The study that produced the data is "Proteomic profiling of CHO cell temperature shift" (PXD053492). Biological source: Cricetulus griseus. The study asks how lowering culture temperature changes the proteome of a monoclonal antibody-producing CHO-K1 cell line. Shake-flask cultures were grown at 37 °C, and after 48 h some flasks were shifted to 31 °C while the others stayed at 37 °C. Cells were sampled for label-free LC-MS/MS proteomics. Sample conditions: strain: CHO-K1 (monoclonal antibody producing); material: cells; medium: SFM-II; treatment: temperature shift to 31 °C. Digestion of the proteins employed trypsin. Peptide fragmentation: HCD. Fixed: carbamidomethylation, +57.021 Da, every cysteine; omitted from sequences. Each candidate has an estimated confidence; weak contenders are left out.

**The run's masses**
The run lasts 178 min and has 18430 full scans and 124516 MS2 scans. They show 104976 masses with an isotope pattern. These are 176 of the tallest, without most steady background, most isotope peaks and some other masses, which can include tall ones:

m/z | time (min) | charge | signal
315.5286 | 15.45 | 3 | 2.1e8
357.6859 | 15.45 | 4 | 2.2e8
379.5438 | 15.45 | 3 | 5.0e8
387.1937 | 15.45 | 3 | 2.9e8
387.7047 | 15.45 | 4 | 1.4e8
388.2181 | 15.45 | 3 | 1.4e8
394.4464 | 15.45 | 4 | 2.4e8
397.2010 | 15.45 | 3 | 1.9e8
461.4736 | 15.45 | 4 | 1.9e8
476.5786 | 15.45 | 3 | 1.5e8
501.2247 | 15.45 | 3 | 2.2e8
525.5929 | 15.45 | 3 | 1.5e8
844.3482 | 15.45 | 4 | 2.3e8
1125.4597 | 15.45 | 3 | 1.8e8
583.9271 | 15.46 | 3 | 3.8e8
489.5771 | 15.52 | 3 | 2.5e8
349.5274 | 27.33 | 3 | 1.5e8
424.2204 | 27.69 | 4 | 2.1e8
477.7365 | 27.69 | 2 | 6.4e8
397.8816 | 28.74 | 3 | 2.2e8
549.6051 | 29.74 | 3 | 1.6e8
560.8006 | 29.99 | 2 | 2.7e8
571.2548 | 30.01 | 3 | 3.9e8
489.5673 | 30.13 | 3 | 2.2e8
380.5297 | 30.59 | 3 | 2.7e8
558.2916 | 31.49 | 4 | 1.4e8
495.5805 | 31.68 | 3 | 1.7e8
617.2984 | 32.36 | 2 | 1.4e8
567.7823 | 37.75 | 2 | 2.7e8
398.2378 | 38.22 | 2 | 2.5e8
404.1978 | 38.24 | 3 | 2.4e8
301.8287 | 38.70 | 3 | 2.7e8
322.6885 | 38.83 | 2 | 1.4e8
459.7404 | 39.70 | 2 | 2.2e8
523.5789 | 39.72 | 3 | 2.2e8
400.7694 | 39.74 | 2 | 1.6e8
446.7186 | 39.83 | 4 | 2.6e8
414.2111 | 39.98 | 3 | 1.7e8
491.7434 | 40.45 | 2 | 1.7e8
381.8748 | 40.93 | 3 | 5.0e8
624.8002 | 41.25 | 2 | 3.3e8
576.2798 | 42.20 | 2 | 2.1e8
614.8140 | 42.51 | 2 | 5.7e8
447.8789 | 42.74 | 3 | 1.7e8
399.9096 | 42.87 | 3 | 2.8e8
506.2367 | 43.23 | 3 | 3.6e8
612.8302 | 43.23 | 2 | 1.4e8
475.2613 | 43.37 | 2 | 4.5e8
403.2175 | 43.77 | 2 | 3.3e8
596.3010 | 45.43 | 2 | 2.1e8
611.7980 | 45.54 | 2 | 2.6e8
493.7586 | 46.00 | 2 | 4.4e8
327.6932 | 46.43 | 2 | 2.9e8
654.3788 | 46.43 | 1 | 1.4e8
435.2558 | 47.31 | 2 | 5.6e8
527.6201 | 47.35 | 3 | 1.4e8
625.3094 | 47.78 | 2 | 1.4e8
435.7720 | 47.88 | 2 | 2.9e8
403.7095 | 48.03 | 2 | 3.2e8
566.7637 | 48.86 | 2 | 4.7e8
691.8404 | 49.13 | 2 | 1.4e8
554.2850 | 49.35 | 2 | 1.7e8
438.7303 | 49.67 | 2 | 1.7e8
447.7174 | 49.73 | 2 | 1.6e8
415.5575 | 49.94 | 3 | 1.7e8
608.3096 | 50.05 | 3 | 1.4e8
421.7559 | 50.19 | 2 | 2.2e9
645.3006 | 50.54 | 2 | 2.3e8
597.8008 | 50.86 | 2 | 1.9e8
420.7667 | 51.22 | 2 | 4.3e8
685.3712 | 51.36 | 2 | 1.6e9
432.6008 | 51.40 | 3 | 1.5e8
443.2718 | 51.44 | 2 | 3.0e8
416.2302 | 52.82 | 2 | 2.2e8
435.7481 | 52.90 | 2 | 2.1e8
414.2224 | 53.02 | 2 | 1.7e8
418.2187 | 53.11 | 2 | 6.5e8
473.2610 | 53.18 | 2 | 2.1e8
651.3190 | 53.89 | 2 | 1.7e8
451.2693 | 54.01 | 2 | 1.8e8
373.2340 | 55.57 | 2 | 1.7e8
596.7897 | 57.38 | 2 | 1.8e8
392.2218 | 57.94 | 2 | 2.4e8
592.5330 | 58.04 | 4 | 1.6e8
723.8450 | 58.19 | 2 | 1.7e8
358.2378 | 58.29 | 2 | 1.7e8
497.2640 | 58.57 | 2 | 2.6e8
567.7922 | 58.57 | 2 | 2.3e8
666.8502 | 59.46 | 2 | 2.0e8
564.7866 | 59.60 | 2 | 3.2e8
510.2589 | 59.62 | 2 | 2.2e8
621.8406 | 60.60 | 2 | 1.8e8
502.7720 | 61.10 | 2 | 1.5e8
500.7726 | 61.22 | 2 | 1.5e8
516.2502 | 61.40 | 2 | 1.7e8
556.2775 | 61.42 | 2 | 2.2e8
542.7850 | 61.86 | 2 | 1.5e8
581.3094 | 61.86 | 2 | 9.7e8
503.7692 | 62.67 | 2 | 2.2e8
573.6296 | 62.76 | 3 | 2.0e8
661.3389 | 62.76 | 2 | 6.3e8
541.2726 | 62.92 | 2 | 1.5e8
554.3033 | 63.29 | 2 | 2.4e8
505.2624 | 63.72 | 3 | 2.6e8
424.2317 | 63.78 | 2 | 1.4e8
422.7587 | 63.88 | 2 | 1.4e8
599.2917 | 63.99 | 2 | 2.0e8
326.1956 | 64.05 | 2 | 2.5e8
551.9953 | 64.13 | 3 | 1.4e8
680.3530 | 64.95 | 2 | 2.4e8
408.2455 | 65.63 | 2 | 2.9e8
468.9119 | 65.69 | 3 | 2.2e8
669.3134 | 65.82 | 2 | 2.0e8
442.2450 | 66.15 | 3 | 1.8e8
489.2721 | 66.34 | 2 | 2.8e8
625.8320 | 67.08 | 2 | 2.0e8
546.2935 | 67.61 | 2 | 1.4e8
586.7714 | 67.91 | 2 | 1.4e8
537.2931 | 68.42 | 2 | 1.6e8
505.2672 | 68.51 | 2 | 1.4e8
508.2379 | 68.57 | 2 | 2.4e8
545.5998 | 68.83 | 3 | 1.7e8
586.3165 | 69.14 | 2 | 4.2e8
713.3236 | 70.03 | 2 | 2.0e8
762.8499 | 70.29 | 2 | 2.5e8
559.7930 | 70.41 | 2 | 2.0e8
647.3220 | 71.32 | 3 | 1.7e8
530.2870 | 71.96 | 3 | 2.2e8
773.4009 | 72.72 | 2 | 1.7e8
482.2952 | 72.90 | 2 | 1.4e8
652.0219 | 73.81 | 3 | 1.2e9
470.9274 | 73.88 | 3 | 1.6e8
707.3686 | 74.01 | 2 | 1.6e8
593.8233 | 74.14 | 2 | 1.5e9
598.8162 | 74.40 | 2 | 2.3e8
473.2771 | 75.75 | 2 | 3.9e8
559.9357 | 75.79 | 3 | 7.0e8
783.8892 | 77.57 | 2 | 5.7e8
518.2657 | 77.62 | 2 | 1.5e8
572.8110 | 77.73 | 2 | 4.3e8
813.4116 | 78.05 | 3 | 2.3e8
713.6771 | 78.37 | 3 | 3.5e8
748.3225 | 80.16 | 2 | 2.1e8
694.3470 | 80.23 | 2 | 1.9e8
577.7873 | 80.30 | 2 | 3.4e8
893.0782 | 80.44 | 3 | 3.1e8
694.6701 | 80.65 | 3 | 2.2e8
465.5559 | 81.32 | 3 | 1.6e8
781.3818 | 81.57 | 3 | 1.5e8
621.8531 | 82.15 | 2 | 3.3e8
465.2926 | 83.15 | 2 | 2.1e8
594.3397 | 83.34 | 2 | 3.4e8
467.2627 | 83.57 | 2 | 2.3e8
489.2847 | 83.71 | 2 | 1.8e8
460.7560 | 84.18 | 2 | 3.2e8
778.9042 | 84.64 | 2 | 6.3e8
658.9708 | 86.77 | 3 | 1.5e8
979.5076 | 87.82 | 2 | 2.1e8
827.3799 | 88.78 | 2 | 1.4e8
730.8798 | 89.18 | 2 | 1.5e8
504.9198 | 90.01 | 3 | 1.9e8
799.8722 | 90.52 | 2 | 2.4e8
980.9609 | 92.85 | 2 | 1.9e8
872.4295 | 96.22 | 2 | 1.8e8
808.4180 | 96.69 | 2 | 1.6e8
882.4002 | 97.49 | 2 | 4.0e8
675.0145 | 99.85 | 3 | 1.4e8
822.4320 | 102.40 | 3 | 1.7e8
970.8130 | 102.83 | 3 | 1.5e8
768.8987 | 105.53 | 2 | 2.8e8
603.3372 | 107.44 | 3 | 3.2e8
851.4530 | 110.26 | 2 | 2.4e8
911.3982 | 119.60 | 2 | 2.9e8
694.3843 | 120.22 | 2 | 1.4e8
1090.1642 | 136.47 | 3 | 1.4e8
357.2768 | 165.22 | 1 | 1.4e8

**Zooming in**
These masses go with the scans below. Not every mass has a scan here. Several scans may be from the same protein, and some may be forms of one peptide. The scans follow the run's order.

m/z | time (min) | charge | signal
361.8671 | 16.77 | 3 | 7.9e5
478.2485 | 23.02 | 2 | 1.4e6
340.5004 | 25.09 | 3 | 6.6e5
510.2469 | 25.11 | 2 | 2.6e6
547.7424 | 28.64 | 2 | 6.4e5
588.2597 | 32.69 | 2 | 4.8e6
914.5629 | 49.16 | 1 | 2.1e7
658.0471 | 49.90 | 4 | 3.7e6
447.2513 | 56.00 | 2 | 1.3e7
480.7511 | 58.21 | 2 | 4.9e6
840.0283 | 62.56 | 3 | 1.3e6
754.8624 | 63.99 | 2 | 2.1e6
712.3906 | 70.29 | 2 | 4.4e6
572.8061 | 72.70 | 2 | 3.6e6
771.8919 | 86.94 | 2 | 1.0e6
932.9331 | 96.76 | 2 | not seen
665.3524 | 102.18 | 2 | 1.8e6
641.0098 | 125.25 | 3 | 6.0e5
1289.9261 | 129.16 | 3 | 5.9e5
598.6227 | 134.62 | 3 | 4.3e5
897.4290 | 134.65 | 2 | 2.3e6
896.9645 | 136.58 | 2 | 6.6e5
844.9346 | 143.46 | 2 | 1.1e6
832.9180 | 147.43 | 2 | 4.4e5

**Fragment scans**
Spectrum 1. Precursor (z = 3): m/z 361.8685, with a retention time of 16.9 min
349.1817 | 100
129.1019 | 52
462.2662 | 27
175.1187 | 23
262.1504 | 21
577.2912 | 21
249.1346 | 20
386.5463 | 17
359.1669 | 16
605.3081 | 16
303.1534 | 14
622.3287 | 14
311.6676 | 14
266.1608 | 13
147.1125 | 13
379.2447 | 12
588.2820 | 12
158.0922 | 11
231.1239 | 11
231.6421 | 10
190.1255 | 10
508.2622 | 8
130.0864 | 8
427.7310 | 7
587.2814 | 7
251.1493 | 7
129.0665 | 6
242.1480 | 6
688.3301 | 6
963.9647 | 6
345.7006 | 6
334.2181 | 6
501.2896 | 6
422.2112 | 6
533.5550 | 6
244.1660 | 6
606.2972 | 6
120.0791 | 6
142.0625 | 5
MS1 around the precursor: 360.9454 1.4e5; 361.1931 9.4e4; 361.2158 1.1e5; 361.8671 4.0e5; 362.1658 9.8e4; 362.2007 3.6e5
Match: KHLQDLSSR
Probability correct: 99%
Ion assignments:
- y1-NH3, 158.0922
- y1, 175.1187
- b3²⁺, 190.1255
- internal-LQ, 242.1480
- b2-NH3, 249.1346
- internal-HL, 251.1493
- y2, 262.1504
- b2, 266.1608
- b5-NH3²⁺, 303.1534
- b5²⁺, 311.6676
- y3, 349.1817
- b3, 379.2447
- y4, 462.2662
- y5, 577.2912
- b5-NH3, 605.3081
- b5, 622.3287
- y6-NH3, 688.3301

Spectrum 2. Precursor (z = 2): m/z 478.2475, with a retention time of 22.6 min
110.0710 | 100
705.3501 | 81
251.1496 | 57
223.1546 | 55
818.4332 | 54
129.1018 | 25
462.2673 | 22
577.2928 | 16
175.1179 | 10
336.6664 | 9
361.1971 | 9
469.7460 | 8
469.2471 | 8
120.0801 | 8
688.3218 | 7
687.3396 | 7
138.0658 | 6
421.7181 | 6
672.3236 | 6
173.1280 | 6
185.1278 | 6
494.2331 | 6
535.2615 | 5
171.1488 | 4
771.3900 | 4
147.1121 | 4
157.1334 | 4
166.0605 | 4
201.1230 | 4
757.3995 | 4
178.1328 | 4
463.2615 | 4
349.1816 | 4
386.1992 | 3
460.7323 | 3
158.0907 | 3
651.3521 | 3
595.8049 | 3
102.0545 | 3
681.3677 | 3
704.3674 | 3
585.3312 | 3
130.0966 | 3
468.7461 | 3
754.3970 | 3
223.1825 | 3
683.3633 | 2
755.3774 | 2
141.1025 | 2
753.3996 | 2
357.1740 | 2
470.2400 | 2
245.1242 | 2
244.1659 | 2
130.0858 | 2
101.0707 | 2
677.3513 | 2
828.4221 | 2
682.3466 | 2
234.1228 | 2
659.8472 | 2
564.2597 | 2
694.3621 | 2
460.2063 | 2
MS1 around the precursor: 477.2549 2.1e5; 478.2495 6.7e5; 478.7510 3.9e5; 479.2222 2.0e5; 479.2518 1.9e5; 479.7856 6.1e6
Relative to scan 1, this peptide measures about 128.10 Da lighter. Shared peaks include scan 1's y1, y3, y4 and y5. Moved by the same mass: scan 1's b5 to 494.2331 (b4 here).
Match: HLQDLSSR
Probability correct: 98%
Ion assignments:
- immonium Q, 101.0707
- immonium H, 110.0710
- y1-NH3, 158.0907
- internal-LS-CO, 173.1280
- y1, 175.1179
- internal-LS, 201.1230
- a2, 223.1546
- y2-NH3, 245.1242
- b2, 251.1496
- y3, 349.1816
- internal-LQD, 357.1740
- b3-H2O, 361.1971
- y4, 462.2673
- p-H2O²⁺, 469.2471
- p-H2O²⁺ M+1, 469.7460
- b4, 494.2331
- y5, 577.2928
- y6-H2O, 687.3396
- y6-NH3, 688.3218
- y6, 705.3501
- y7, 818.4332

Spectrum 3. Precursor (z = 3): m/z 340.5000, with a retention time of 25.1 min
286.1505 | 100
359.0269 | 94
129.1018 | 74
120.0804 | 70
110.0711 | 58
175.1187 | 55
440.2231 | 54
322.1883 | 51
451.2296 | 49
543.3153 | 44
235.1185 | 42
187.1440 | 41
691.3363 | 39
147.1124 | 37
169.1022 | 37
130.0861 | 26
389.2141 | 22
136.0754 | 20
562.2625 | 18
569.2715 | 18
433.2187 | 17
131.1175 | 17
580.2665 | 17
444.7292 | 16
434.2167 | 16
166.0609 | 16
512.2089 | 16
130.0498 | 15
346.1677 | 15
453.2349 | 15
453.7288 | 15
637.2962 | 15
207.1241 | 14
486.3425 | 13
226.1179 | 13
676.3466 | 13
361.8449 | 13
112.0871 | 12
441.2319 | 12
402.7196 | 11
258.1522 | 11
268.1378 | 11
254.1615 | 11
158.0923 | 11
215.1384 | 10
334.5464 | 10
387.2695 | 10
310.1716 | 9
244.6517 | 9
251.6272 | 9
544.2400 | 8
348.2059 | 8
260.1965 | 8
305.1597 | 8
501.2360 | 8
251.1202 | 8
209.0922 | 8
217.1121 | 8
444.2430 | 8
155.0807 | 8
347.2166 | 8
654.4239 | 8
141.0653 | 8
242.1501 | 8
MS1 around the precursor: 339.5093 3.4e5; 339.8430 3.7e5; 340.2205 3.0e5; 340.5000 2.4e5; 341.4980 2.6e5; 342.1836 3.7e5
Match: REPGEEFR
Probability correct: 99%
Ion assignments:
- immonium R-NH3, 112.0871
- immonium F, 120.0804
- y1-NH3, 158.0923
- y1, 175.1187
- y3-H2O²⁺, 217.1121
- y3²⁺, 226.1179
- a2, 258.1522
- b2-H2O, 268.1378
- b2, 286.1505
- y2-NH3, 305.1597
- y2, 322.1883
- y3-H2O, 433.2187
- b4, 440.2231
- y3, 451.2296
- y4-H2O, 562.2625
- b5, 569.2715
- y4, 580.2665
- y5, 637.2962

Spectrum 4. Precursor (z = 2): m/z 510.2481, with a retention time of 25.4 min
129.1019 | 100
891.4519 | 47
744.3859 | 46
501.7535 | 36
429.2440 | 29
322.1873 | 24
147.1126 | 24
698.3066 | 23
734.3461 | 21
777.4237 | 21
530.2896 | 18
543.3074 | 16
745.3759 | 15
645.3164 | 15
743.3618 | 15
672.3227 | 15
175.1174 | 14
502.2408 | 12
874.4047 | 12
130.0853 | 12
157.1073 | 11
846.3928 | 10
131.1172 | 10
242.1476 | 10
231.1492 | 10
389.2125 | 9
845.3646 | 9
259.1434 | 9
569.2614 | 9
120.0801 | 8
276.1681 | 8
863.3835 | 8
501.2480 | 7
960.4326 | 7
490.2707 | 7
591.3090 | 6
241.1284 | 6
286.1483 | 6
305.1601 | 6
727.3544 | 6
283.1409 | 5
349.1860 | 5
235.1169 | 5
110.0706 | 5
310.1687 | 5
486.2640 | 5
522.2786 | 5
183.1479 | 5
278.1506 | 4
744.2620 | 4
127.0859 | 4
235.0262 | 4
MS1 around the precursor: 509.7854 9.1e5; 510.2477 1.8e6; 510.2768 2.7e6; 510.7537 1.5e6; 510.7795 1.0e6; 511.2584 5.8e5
The same neutral mass as scan 3, in a different charge state and at about the same time. Shared peaks include that scan's b2, b5, y1 and y2.
Match: REPGEEFR
Probability correct: 99%
Ion assignments:
- immonium F, 120.0801
- y1-H2O, 157.1073
- y1, 175.1174
- b2, 286.1483
- y2-NH3, 305.1601
- y2, 322.1873
- p-H2O²⁺, 501.2480
- b5, 569.2614
- b6, 698.3066
- y6, 734.3461
- b7, 845.3646
- y7, 863.3835

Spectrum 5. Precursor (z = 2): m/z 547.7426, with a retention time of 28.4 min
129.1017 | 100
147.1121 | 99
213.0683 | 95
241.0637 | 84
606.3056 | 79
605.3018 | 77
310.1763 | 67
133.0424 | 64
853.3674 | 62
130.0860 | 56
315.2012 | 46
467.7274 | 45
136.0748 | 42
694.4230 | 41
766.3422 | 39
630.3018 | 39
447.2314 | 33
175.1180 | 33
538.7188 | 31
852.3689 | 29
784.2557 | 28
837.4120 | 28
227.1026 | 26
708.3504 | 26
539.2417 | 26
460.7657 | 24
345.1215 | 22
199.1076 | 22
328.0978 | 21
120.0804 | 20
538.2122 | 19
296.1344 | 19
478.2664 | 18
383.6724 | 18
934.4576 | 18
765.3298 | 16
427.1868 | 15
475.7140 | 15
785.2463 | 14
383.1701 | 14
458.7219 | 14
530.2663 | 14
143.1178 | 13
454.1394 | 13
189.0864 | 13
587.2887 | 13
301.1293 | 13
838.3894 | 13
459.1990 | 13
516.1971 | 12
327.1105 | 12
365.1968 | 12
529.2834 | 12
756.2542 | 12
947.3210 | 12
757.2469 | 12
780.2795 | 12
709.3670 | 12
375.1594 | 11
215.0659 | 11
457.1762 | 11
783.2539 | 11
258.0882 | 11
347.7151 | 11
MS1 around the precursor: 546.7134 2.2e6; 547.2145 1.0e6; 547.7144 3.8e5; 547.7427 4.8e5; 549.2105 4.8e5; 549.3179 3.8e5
Match: CPETEYPAK
Probability correct: 99%
Ion assignments:
- y1-H2O, 129.1017
- y1-NH3, 130.0860
- a1, 133.0424
- immonium Y, 136.0748
- y1, 147.1121
- b2, 258.0882
- y3, 315.2012
- y8-H2O²⁺, 458.7219
- y8²⁺, 467.7274
- y4, 478.2664
- p-NH3²⁺, 539.2417
- y6, 708.3504
- b6, 780.2795
- y7, 837.4120
- y8, 934.4576

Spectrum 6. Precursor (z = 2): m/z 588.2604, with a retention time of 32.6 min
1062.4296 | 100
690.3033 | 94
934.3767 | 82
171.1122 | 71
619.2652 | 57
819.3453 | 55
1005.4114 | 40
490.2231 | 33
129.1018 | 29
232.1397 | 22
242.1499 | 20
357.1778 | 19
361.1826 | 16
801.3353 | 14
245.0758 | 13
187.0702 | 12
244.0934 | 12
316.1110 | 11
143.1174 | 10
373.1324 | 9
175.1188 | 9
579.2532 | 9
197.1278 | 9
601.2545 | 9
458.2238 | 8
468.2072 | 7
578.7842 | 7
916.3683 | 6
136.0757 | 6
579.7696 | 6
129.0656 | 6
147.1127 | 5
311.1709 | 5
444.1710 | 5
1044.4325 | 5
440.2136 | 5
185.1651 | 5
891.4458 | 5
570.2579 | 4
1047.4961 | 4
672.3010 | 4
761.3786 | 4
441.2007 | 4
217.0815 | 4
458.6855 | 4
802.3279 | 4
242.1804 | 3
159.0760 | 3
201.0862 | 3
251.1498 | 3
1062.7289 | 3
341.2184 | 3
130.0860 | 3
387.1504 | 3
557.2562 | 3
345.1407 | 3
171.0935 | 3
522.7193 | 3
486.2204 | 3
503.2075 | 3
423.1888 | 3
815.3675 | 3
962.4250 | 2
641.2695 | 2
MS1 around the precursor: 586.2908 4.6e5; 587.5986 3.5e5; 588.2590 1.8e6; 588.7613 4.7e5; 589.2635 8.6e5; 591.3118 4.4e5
Match: LGADEAEEEGR
Probability correct: 99%
Ion assignments:
- internal-GA, 129.0656
- a2, 143.1174
- internal-AD-CO, 159.0760
- b2, 171.1122
- y1, 175.1188
- internal-AD, 187.0702
- internal-EA, 201.0862
- internal-DE-CO, 217.0815
- y2, 232.1397
- b3, 242.1499
- internal-GAD, 244.0934
- internal-DE, 245.0758
- internal-ADE, 316.1110
- b4, 357.1778
- y3, 361.1826
- internal-GADE, 373.1324
- internal-ADEA, 387.1504
- a5, 458.2238
- y8-H2O²⁺, 458.6855
- b5-H2O, 468.2072
- b5, 486.2204
- y4, 490.2231
- y9²⁺, 503.2075
- y10-H2O²⁺, 522.7193
- b6, 557.2562
- p-H2O²⁺, 579.2532
- y5-H2O, 601.2545
- y5, 619.2652
- y6, 690.3033
- y7-H2O, 801.3353
- y7-NH3, 802.3279
- y7, 819.3453
- y8-H2O, 916.3683
- y8, 934.3767
- y9, 1005.4114
- y10, 1062.4296

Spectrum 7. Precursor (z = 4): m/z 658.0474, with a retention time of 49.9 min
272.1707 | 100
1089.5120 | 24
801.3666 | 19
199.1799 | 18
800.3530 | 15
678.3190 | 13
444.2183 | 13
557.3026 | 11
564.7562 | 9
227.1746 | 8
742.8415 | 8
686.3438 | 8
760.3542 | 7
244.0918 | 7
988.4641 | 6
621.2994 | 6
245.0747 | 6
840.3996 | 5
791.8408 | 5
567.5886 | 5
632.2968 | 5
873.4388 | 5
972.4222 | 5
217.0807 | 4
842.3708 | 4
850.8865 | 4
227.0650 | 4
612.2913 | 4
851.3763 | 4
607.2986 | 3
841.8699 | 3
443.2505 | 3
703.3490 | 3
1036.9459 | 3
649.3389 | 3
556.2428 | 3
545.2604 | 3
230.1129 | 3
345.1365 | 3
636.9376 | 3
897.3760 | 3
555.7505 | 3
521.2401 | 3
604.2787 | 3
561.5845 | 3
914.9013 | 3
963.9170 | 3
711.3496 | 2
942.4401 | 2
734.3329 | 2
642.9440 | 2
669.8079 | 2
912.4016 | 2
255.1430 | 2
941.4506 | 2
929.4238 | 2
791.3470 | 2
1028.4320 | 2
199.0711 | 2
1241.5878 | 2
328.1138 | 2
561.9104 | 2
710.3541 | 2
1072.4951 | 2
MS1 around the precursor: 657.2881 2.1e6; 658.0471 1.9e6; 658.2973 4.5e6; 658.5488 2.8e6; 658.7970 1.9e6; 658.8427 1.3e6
Match: KDTQMVHSNSLNEDTQDELGDPR
Probability correct: 99%
Ion assignments:
- internal-DT-H2O, 199.0711
- internal-DT, 217.0807
- internal-ED-H2O, 227.0650
- internal-TQ, 230.1129
- internal-NE, 244.0918
- internal-ED, 245.0747
- y2-NH3, 255.1430
- y2, 272.1707
- internal-DTQ, 345.1365
- y4, 444.2183
- b9²⁺, 521.2401
- b10-H2O²⁺, 555.7505
- b10-NH3²⁺, 556.2428
- y5, 557.3026
- b10²⁺, 564.7562
- b15³⁺, 567.5886
- b5, 604.2787
- b11-H2O²⁺, 612.2913
- b11²⁺, 621.2994
- y17³⁺, 642.9440
- b12-NH3²⁺, 669.8079
- b12²⁺, 678.3190
- y6, 686.3438
- b6, 703.3490
- b13-NH3²⁺, 734.3329
- b13²⁺, 742.8415
- b14-H2O²⁺, 791.3470
- b14-NH3²⁺, 791.8408
- b14²⁺, 800.3530
- y7, 801.3666
- b7, 840.3996
- b15-H2O²⁺, 841.8699
- b15-NH3²⁺, 842.3708
- b15²⁺, 850.8865
- y8-NH3, 912.4016
- b16²⁺, 914.9013
- y8, 929.4238
- y17²⁺, 963.9170
- b17²⁺, 972.4222
- b18-NH3²⁺, 1028.4320
- b18²⁺, 1036.9459
- b11, 1241.5878
Probably mixed in: LITDLQDQNQK [z=2] - b2 227.1746, b4 443.2505, y5 632.2968, y6 760.3542, y7 873.4388, y8 988.4641, y9 1089.5120

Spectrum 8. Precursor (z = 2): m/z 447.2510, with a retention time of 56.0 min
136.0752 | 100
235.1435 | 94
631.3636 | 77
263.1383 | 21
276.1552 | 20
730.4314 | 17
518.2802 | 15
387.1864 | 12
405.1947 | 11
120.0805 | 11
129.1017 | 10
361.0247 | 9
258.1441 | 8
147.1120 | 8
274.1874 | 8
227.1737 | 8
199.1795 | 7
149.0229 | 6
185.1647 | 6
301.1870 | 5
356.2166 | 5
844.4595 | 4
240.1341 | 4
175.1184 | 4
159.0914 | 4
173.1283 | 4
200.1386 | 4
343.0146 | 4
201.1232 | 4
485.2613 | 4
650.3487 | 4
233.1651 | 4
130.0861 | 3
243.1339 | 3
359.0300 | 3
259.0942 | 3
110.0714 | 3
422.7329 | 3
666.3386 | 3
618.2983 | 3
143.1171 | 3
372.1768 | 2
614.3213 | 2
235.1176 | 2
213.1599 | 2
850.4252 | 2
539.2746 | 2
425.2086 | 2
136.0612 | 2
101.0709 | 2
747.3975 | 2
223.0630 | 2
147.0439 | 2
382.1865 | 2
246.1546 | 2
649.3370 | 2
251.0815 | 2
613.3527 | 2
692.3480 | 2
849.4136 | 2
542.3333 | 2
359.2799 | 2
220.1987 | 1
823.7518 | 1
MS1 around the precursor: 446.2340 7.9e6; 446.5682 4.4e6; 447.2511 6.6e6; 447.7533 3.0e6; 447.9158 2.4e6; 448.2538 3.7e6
Match: YVLLEEK
Probability correct: 99%
Ion assignments:
- y1-H2O, 129.1017
- y1-NH3, 130.0861
- immonium Y, 136.0752
- y1, 147.1120
- internal-VL-CO, 185.1647
- internal-LL-CO, 199.1795
- internal-VL, 213.1599
- internal-LL, 227.1737
- a2, 235.1435
- internal-LE, 243.1339
- y2-H2O, 258.1441
- b2, 263.1383
- y2, 276.1552
- internal-LLE, 356.2166
- internal-LEE, 372.1768
- y3-H2O, 387.1864
- y3, 405.1947
- internal-LLEE, 485.2613
- y4, 518.2802
- y5-H2O, 613.3527
- y5, 631.3636
- y6, 730.4314

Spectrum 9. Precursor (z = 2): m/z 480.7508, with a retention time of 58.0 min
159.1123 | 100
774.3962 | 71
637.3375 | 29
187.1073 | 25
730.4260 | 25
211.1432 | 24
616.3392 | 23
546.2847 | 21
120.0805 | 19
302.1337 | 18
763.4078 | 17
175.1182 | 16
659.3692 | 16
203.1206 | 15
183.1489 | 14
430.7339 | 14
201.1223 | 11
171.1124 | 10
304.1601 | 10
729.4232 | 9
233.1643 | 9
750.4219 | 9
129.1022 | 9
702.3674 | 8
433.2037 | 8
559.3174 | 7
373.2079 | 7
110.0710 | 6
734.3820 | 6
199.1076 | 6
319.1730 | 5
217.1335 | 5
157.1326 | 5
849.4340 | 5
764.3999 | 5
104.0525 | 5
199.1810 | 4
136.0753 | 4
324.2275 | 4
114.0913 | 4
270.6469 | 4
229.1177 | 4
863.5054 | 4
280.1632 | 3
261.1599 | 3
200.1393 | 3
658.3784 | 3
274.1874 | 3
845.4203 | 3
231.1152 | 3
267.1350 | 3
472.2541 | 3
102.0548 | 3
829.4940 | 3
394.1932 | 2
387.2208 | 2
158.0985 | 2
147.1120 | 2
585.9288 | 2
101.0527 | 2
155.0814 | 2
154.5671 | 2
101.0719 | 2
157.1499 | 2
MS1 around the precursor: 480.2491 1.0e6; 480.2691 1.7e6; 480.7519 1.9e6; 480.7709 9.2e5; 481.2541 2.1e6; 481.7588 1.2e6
Match: SVDILEER
Probability correct: 99%
Ion assignments:
- immonium E, 102.0548
- a2, 159.1123
- y1, 175.1182
- b2, 187.1073
- internal-DI-CO, 201.1223
- internal-DI, 229.1177
- b3, 302.1337
- y2, 304.1601
- y3, 433.2037
- y4, 546.2847
- y5, 659.3692
- y6, 774.3962

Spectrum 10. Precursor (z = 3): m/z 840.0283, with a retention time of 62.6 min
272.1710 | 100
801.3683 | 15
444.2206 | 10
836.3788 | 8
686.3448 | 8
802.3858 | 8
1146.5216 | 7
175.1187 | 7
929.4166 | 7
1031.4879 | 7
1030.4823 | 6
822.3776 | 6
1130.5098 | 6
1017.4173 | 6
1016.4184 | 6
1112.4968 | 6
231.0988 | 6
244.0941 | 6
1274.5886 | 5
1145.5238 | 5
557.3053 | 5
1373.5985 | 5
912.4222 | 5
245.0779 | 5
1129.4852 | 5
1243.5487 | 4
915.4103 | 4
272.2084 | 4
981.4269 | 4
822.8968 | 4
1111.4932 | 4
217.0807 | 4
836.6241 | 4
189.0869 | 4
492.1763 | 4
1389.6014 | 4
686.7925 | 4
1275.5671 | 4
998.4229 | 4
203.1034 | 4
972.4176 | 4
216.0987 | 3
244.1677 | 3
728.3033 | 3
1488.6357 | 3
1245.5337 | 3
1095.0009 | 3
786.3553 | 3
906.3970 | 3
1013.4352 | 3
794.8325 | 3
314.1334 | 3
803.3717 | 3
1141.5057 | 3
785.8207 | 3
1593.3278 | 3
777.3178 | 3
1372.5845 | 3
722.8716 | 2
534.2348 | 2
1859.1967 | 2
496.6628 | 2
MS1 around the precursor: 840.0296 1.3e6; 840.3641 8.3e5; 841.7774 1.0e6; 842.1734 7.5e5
Match: DTQM(ox)VHSNSLNEDTQDELGDPR via the M+1 peak
Probability correct: 99%
Ion assignments:
- y1, 175.1187
- a2, 189.0869
- internal-NE-CO, 216.0987
- b2, 217.0807
- internal-NE, 244.0941
- internal-ED, 245.0779
- y2, 272.1710
- y4, 444.2206
- b4, 492.1763
- y5, 557.3053
- y6, 686.3448
- b12²⁺, 686.7925
- b6, 728.3033
- b14-H2O²⁺, 785.8207
- y14-NH3²⁺, 786.3553
- b14²⁺, 794.8325
- y7, 801.3683
- y8-NH3, 912.4222
- y8, 929.4166
- y9-NH3, 1013.4352
- b9, 1016.4184
- b9 M+1, 1017.4173
- y9, 1030.4823
- y9 M+1, 1031.4879
- b10-H2O, 1111.4932
- b10-H2O M+1, 1112.4968
- b10, 1129.4852
- y10, 1145.5238
- y10 M+1, 1146.5216
- b11, 1243.5487
- b12, 1372.5845
- b12 M+1, 1373.5985

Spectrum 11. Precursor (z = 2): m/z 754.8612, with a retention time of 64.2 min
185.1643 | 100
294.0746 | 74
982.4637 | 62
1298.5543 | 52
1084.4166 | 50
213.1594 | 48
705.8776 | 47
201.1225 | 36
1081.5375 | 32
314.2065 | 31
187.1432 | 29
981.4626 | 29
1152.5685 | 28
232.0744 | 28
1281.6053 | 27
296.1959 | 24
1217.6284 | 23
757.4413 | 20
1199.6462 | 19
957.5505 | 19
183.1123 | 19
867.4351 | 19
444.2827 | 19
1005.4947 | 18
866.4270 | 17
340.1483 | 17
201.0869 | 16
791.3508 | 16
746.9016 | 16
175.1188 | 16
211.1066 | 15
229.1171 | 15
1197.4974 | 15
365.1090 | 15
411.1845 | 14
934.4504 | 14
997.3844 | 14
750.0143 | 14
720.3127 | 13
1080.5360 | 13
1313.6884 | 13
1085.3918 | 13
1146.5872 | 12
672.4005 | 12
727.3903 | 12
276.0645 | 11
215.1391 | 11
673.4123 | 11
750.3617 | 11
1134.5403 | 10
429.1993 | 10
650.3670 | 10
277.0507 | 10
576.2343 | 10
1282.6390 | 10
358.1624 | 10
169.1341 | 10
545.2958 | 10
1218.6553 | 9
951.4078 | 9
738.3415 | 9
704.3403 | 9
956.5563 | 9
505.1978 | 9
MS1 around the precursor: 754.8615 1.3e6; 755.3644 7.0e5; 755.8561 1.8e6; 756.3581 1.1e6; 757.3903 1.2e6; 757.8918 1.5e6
Match: EVEAVDSEYQLAR
Probability correct: 99%
Ion assignments:
- y1, 175.1188
- a2, 201.1225
- b2-H2O, 211.1066
- b2, 229.1171
- b3-H2O, 340.1483
- b3, 358.1624
- b4-H2O, 411.1845
- b4, 429.1993
- y5, 650.3670
- y7, 866.4270
- y7 M+1, 867.4351
- y8, 981.4626
- y9, 1080.5360
- y10-NH3, 1134.5403

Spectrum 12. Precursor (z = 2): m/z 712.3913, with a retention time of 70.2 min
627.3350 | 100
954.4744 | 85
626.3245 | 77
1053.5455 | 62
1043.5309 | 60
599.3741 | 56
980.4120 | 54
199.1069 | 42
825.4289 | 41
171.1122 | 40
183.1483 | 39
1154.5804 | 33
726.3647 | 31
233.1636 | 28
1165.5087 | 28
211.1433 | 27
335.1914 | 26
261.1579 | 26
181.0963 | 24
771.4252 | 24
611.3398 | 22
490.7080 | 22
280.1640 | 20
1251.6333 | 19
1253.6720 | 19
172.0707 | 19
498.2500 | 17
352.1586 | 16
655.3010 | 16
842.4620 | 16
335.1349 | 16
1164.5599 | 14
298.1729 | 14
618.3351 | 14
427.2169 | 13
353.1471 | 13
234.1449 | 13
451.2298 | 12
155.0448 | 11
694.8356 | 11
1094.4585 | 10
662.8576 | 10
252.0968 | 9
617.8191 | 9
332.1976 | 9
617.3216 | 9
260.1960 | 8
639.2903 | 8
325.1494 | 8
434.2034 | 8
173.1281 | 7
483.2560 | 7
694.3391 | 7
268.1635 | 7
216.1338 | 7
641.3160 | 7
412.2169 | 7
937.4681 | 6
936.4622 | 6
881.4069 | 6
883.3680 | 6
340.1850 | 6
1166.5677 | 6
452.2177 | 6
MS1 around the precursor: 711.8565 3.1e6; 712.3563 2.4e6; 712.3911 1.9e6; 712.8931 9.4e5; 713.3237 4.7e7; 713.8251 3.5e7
Match: VAPLSNAGDPEIIK
Probability correct: 99%
Ion assignments:
- b2, 171.1122
- y2, 260.1960
- b3, 268.1635
- internal-PLS-H2O, 280.1640
- internal-PLS, 298.1729
- internal-PEI, 340.1850
- internal-PLSN, 412.2169
- internal-PLSNA, 483.2560
- y5, 599.3741
- y12-H2O²⁺, 618.3351
- y12²⁺, 627.3350
- y13²⁺, 662.8576
- y7, 771.4252
- y8-NH3, 825.4289
- y8, 842.4620
- y10, 1043.5309
- y12, 1253.6720
Probably mixed in: GNPTVEVDLYTSK [z=2] - b2 172.0707, y2 234.1449, y3 335.1914, y5 611.3398, y6 726.3647, y8 954.4744, y9 1053.5455

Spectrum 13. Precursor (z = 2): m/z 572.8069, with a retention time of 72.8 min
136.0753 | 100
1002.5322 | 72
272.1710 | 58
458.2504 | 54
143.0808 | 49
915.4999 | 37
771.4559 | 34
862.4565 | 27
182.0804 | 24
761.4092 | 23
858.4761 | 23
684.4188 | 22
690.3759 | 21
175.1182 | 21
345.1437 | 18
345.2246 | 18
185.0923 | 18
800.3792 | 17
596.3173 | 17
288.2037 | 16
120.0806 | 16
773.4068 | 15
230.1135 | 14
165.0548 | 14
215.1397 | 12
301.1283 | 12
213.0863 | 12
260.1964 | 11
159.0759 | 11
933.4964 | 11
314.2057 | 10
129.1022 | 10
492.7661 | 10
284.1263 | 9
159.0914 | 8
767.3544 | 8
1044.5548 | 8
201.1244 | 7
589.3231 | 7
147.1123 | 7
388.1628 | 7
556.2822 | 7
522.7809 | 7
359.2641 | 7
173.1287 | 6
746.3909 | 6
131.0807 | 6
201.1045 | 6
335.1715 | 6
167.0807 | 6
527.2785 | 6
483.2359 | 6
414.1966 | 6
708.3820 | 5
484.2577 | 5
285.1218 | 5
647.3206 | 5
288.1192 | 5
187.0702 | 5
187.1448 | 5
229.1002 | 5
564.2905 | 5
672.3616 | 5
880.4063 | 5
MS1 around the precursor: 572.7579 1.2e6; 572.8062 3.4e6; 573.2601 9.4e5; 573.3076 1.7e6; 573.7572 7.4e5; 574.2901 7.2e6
Match: AASGSSLLWPR
Probability correct: 99%
Ion assignments:
- internal-AS-CO, 131.0807
- b2, 143.0808
- internal-AS, 159.0759
- immonium W, 159.0914
- internal-SL-CO, 173.1287
- y1, 175.1182
- internal-SL, 201.1244
- b3, 230.1135
- y2, 272.1710
- internal-SLL, 314.2057
- y3, 458.2504
- y9-H2O²⁺, 492.7661
- p-NH3²⁺, 564.2905
- y5, 684.4188
- y6, 771.4559
- y7, 858.4761
- y8, 915.4999
- y9, 1002.5322

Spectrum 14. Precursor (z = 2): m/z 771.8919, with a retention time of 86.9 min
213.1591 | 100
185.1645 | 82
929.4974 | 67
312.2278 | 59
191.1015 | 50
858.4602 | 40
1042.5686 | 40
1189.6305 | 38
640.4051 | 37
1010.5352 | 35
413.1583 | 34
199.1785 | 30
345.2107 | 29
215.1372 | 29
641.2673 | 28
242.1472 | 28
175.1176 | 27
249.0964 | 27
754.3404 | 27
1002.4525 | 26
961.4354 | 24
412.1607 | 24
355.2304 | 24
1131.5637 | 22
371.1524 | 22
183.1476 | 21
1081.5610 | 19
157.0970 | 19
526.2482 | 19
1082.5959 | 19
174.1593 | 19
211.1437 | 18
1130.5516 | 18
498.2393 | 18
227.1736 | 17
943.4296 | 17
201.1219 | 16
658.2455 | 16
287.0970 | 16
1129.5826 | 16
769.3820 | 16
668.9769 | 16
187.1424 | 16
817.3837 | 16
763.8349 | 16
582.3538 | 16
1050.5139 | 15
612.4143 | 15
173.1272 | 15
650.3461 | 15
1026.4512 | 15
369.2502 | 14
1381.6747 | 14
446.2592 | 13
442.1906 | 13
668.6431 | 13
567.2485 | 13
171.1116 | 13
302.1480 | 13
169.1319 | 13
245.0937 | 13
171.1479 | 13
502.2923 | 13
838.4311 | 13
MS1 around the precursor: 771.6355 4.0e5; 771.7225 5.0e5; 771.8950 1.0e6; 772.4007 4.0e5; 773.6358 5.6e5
Match: unassigned

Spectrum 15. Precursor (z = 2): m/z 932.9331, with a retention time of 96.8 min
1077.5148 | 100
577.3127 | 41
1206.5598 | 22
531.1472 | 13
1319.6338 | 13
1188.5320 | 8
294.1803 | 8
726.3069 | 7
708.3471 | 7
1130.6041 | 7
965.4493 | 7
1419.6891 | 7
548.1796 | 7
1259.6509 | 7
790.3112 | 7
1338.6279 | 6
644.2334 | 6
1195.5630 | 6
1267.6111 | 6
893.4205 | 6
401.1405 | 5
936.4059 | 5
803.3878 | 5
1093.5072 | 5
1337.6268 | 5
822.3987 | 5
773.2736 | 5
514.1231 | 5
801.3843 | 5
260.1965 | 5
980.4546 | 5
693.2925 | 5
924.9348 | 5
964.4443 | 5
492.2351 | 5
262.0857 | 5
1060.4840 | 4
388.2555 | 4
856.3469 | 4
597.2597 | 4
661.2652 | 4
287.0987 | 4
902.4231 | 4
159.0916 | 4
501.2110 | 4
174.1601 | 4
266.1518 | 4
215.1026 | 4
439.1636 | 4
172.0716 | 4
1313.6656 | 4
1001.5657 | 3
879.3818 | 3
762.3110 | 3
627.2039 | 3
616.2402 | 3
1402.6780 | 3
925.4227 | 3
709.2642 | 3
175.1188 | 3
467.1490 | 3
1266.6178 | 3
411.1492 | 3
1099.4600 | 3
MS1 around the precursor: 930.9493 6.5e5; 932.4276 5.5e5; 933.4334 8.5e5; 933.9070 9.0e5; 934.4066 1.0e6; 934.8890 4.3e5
Match: VDMTCEEEEQLLQLK
Probability correct: 60%
Not ruled out: something else (prob. 40%)
Ion assignments:
- b2, 215.1026
- y2, 260.1965
- y3, 388.2555

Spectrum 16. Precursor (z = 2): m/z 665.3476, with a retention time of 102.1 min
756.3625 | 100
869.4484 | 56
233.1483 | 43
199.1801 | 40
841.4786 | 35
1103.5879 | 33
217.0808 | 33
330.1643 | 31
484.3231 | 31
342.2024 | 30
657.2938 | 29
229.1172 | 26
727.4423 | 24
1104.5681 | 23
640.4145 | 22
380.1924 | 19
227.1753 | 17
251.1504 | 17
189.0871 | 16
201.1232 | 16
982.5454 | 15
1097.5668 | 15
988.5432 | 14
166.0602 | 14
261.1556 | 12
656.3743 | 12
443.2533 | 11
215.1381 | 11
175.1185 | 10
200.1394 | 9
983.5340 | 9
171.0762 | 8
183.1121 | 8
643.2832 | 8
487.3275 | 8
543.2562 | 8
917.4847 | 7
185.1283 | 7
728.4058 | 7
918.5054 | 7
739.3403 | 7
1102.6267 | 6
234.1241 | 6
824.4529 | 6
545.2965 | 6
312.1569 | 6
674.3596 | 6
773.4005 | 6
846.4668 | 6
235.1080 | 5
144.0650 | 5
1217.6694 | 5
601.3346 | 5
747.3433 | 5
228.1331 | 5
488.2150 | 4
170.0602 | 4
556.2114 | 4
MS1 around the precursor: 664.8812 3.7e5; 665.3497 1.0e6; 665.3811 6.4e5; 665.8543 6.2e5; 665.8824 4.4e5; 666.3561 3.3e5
Match: IHEYNVLLDTL
Probability correct: 90%
Ion assignments:
- y2-H2O, 215.1381
- y2, 233.1483
- b2, 251.1504
- y3-H2O, 330.1643
- internal-LLD, 342.2024
- b3, 380.1924
- y4-H2O, 443.2533
- b4, 543.2562
- b5, 657.2938
- b6-NH3, 739.3403
- b6, 756.3625
- b7, 869.4484
- b8, 982.5454
- b9, 1097.5668

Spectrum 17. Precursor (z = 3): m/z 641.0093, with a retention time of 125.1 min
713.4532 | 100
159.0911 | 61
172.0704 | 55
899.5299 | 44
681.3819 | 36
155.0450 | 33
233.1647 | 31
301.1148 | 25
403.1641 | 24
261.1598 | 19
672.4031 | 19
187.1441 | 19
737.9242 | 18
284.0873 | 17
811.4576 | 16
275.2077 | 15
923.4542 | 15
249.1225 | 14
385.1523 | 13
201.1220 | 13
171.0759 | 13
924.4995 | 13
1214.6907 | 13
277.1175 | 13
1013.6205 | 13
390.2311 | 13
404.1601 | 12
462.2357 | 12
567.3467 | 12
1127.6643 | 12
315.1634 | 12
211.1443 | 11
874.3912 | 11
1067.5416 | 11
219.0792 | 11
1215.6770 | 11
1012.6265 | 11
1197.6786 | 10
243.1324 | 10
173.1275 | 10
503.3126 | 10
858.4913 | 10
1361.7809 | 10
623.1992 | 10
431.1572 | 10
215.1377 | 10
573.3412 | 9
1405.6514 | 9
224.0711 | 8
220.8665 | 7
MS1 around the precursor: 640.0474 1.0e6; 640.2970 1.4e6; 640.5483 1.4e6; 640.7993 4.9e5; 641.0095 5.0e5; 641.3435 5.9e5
Match: GNEFLFSNLWPLLDKK
Probability correct: 99%
Ion assignments:
- b2-NH3, 155.0450
- immonium W, 159.0911
- b2, 172.0704
- internal-PL, 211.1443
- internal-FL-CO, 233.1647
- internal-EF-CO, 249.1225
- internal-FL, 261.1598
- y2, 275.2077
- internal-EF, 277.1175
- b3-NH3, 284.0873
- b3, 301.1148
- internal-SNL, 315.1634
- y3, 390.2311
- b4-NH3, 431.1572
- internal-LFSN, 462.2357
- y4, 503.3126
- internal-PLLDK, 567.3467
- y6, 713.4532
- y7, 899.5299
- y8, 1012.6265

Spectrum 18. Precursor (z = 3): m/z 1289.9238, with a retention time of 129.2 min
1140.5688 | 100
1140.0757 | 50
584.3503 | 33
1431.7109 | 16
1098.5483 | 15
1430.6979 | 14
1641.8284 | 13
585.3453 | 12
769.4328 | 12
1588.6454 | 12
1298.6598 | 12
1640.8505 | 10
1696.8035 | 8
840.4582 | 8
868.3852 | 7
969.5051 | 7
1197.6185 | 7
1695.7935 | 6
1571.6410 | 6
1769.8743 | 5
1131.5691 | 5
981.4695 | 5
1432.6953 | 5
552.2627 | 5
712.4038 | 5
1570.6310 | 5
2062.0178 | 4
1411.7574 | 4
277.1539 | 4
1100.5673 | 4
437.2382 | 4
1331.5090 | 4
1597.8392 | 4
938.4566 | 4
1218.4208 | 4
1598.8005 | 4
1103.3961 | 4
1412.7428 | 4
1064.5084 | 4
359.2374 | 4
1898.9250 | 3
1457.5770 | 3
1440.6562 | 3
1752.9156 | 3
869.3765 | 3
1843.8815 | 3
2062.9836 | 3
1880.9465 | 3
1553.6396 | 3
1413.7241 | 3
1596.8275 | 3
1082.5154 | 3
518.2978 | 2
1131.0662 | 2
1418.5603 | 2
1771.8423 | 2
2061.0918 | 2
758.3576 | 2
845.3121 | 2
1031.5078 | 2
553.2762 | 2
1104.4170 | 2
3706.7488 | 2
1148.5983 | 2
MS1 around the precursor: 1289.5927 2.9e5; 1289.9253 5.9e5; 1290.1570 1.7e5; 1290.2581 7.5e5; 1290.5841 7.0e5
Match: VEDGEGEEEEDLSGLPPLEDMGQLTVEEAGQPGALAR via the M+1 peak
Probability correct: 75%
Not ruled out: VEDGEGEEEEDLSGLPPLEDMGQ(deam)LTVEEAGQPGALAR (prob. 10%); something else (prob. 15%)
Ion assignments (top candidate):
- y3, 359.2374
- internal-PPLE, 437.2382
- internal-PPLED, 552.2627
- y6, 584.3503
- y7, 712.4038
- y8, 769.4328
- y9, 840.4582
- b8, 845.3121
- y10, 969.5051
- y11, 1098.5483
- b10, 1103.3961
- y22-H2O²⁺, 1131.0662
- y22-H2O²⁺ M+1, 1131.5691
- y22²⁺, 1140.0757
- y22²⁺ M+1, 1140.5688
- y12, 1197.6185
- b11, 1218.4208
- y13, 1298.6598
- b12, 1331.5090
- y14, 1411.7574
- b15-H2O, 1570.6310
- b15-H2O M+1, 1571.6410
- b15, 1588.6454
- y16, 1596.8275
- y16 M+1, 1597.8392

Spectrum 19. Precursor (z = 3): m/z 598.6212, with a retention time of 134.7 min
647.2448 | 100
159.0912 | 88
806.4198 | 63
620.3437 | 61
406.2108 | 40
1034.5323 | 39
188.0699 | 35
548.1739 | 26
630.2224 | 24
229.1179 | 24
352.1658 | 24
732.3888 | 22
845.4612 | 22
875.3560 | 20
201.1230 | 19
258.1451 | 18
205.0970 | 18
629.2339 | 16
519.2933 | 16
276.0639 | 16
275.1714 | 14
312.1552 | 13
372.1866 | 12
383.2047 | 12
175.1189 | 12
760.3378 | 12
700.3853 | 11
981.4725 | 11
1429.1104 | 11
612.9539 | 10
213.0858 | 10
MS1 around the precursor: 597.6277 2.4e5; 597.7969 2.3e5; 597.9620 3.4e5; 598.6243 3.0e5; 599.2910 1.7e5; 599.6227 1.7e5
Match: DCGTNVLDLWTLMQK
Probability correct: 99%
Ion assignments:
- immonium W, 159.0912
- internal-LD-CO, 201.1230
- internal-LD, 229.1179
- y2-NH3, 258.1451
- y2, 275.1714
- b2, 276.0639
- internal-GTNV, 372.1866
- y3, 406.2108
- y4, 519.2933
- b5, 548.1739
- y5, 620.3437
- b6-H2O, 629.2339
- b6-NH3, 630.2224
- b6, 647.2448
- b7, 760.3378
- y6, 806.4198
- b8, 875.3560
- y8, 1034.5323

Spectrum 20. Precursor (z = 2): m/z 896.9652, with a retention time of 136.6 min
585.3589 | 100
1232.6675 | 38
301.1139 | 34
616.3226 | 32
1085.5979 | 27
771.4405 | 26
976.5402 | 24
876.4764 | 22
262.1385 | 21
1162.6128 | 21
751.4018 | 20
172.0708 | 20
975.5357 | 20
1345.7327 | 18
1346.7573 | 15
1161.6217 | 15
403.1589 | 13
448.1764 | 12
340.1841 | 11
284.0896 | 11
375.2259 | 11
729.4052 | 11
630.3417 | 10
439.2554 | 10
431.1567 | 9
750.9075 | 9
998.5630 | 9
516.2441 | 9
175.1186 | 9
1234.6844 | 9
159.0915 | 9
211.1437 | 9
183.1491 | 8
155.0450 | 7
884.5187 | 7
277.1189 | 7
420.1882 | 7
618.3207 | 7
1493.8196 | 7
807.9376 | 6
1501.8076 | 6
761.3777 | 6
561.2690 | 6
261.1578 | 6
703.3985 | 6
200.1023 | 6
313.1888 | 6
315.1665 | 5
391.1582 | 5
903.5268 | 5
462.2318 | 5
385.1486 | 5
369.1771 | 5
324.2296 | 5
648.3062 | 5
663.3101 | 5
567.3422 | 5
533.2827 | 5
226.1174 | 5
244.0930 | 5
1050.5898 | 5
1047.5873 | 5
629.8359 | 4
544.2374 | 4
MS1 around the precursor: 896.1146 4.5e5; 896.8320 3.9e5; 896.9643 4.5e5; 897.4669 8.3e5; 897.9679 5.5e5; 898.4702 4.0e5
Compared with scan 17, this peptide measures about 128.09 Da lighter. Recurring here: that scan's b2 and b3. Shifted by that mass: scan 17's y3 to 262.1385 (y2 here), y4 to 375.2259 (y3 here), y6 to 585.3589 (y5 here), y7 to 771.4405 (y6 here), y8 to 884.5187 (y7 here).
Match: GNEFLFSNLWPLLDK
Probability correct: 99%
Ion assignments:
- b2-NH3, 155.0450
- immonium W, 159.0915
- b2, 172.0708
- internal-PL-CO, 183.1491
- internal-PL, 211.1437
- internal-NE, 244.0930
- internal-FL, 261.1578
- y2, 262.1385
- internal-EF, 277.1189
- b3-NH3, 284.0896
- b3, 301.1139
- internal-SNL, 315.1665
- internal-PLL, 324.2296
- y3, 375.2259
- internal-NEF, 391.1582
- a4, 420.1882
- b4-NH3, 431.1567
- internal-PLLD, 439.2554
- b4, 448.1764
- internal-LFSN, 462.2318
- b5-NH3, 544.2374
- b5, 561.2690
- y5-H2O, 567.3422
- y5, 585.3589
- y6, 771.4405
- y7, 884.5187
- y8, 998.5630
- y9, 1085.5979
- y10, 1232.6675
- y11, 1345.7327
Probably mixed in: AQLVVIAHDVDPIELVVFLPALCR [z=3] - y1 175.1186, b2 200.1023, b3 313.1888, y5 616.3226, y6 729.4052, y7 876.4764, y8 975.5357, b11 1161.6217

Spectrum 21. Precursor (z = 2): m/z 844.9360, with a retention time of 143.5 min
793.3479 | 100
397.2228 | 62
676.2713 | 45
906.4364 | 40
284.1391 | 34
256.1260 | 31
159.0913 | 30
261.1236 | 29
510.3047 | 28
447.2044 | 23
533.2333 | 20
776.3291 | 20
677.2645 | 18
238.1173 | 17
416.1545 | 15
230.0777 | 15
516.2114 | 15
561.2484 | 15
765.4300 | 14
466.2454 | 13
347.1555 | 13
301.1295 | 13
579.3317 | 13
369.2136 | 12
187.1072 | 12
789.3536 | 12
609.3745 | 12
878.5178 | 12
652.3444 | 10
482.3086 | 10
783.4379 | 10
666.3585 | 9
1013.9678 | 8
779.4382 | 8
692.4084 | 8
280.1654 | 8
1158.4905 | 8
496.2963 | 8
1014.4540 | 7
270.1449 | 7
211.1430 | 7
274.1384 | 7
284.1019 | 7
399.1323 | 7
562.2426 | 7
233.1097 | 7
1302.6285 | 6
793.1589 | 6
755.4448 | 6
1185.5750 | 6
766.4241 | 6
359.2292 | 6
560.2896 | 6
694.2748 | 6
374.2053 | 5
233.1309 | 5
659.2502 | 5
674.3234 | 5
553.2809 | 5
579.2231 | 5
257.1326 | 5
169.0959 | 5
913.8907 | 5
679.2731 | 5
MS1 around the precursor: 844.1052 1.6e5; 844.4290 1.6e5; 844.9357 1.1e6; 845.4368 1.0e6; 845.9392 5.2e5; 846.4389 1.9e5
Match: VSSLPWLLPYWNDV
Probability correct: 99%
Ion assignments:
- immonium W, 159.0913
- b2-H2O, 169.0959
- b2, 187.1072
- y2, 233.1097
- b3-H2O, 256.1260
- b3, 274.1384
- y3, 347.1555
- b4-H2O, 369.2136
- internal-LPY, 374.2053
- internal-LPW, 397.2228
- internal-WND, 416.1545
- internal-PYW, 447.2044
- internal-LPWL, 510.3047
- y4-NH3, 516.2114
- y4, 533.2333
- b6-H2O, 652.3444
- internal-PYWND, 676.2713
- y5-NH3, 679.2731
- a7, 755.4448
- b7-H2O, 765.4300
- y6-NH3, 776.3291
- b7, 783.4379
- y6, 793.3479
- b8-H2O, 878.5178
- y7, 906.4364

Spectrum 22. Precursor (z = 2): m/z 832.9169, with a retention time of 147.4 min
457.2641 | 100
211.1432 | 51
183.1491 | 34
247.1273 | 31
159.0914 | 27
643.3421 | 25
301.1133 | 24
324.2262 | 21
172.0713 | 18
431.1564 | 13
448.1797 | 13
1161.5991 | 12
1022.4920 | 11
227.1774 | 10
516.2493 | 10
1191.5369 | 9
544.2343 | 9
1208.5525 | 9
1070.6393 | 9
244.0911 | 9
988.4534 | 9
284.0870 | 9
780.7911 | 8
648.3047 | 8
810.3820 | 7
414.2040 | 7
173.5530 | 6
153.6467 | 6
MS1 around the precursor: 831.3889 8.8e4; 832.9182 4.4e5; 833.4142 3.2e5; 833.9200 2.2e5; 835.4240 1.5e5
Against scan 20, the neutral mass is about 128.10 Da lighter. Recurring here: scan 20's b2, b3 and b4. Moved by the same mass: that scan's y3 to 247.1273 (y2 here), y5 to 457.2641 (y4 here), y6 to 643.3421 (y5 here).
Match: GNEFLFSNLWPLLD
Probability correct: 90%
Ion assignments:
- immonium W, 159.0914
- b2, 172.0713
- internal-PL-CO, 183.1491
- internal-PL, 211.1432
- internal-NE, 244.0911
- y2, 247.1273
- b3-NH3, 284.0870
- b3, 301.1133
- internal-PLL, 324.2262
- b4-NH3, 431.1564
- b4, 448.1797
- y4, 457.2641
- b5-NH3, 544.2343
- y5, 643.3421
- b9, 1022.4920
- b10-NH3, 1191.5369

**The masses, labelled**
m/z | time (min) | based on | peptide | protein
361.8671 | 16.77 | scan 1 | KHLQDLSSR | Lrpap1
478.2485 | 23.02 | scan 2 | HLQDLSSR | Lrpap1
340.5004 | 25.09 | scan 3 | REPGEEFR | Lrpap1
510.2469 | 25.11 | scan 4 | REPGEEFR | Lrpap1
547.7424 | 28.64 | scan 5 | CPETEYPAK | Nrdc
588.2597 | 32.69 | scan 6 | LGADEAEEEGR | Nrdc
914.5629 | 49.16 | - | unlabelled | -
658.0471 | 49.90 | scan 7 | KDTQMVHSNSLNEDTQDELGDPR | Lrpap1
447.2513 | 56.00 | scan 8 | YVLLEEK | Lrpap1
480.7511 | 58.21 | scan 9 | SVDILEER | Isoamyl acetate-hydrolyzing esterase 1 homolog (G3IHH9)
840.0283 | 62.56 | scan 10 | DTQM(ox)VHSNSLNEDTQDELGDPR via the M+1 peak | Lrpap1
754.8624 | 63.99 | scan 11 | EVEAVDSEYQLAR | Nrdc
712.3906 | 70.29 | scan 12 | VAPLSNAGDPEIIK | Nrdc
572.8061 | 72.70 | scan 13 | AASGSSLLWPR | Isoamyl acetate-hydrolyzing esterase 1 homolog (G3IHH9)
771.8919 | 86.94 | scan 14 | unlabelled | -
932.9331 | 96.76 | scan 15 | VDMTCEEEEQLLQLK (uncertain) | Fkbp8, if the peptide is right
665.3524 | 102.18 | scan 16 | IHEYNVLLDTL | Lrpap1
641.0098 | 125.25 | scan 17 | GNEFLFSNLWPLLDKK | Isoamyl acetate-hydrolyzing esterase 1 homolog (G3IHH9)
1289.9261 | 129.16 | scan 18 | VEDGEGEEEEDLSGLPPLEDMGQLTVEEAGQPGALAR via the M+1 peak (uncertain) | Fkbp8
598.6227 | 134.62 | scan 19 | DCGTNVLDLWTLMQK | Isoamyl acetate-hydrolyzing esterase 1 homolog (G3IHH9)
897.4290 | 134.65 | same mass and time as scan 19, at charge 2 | DCGTNVLDLWTLMQK | Isoamyl acetate-hydrolyzing esterase 1 homolog (G3IHH9)
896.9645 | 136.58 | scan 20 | GNEFLFSNLWPLLDK | Isoamyl acetate-hydrolyzing esterase 1 homolog (G3IHH9)
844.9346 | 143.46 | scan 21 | VSSLPWLLPYWNDV | Isoamyl acetate-hydrolyzing esterase 1 homolog (G3IHH9)
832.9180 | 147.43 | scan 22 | GNEFLFSNLWPLLD | Isoamyl acetate-hydrolyzing esterase 1 homolog (G3IHH9)

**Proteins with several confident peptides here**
- Scans 1, 2, 3, 4, 7, 8, 10 and 16: 7 peptides of Alpha-2-macroglobulin receptor-associated protein (Lrpap1, A0A8C2MNG9). These scans cover residues 51-58, 131-153, 186-196, 327-333 and 343-351 of its 360 residues.
- Scans 5, 6, 11 and 12: 4 peptides of Nardilysin (Nrdc, A0A8C2MUW3). These scans cover residues 80-104, 367-379 and 734-742 of its 1210 residues.
- Scans 9, 13, 17, 19, 20, 21 and 22: 7 peptides of Isoamyl acetate-hydrolyzing esterase 1 homolog (I79_023269, G3IHH9). These scans cover residues 54-64, 151-158, 203-217 and 236-265 of its 280 residues.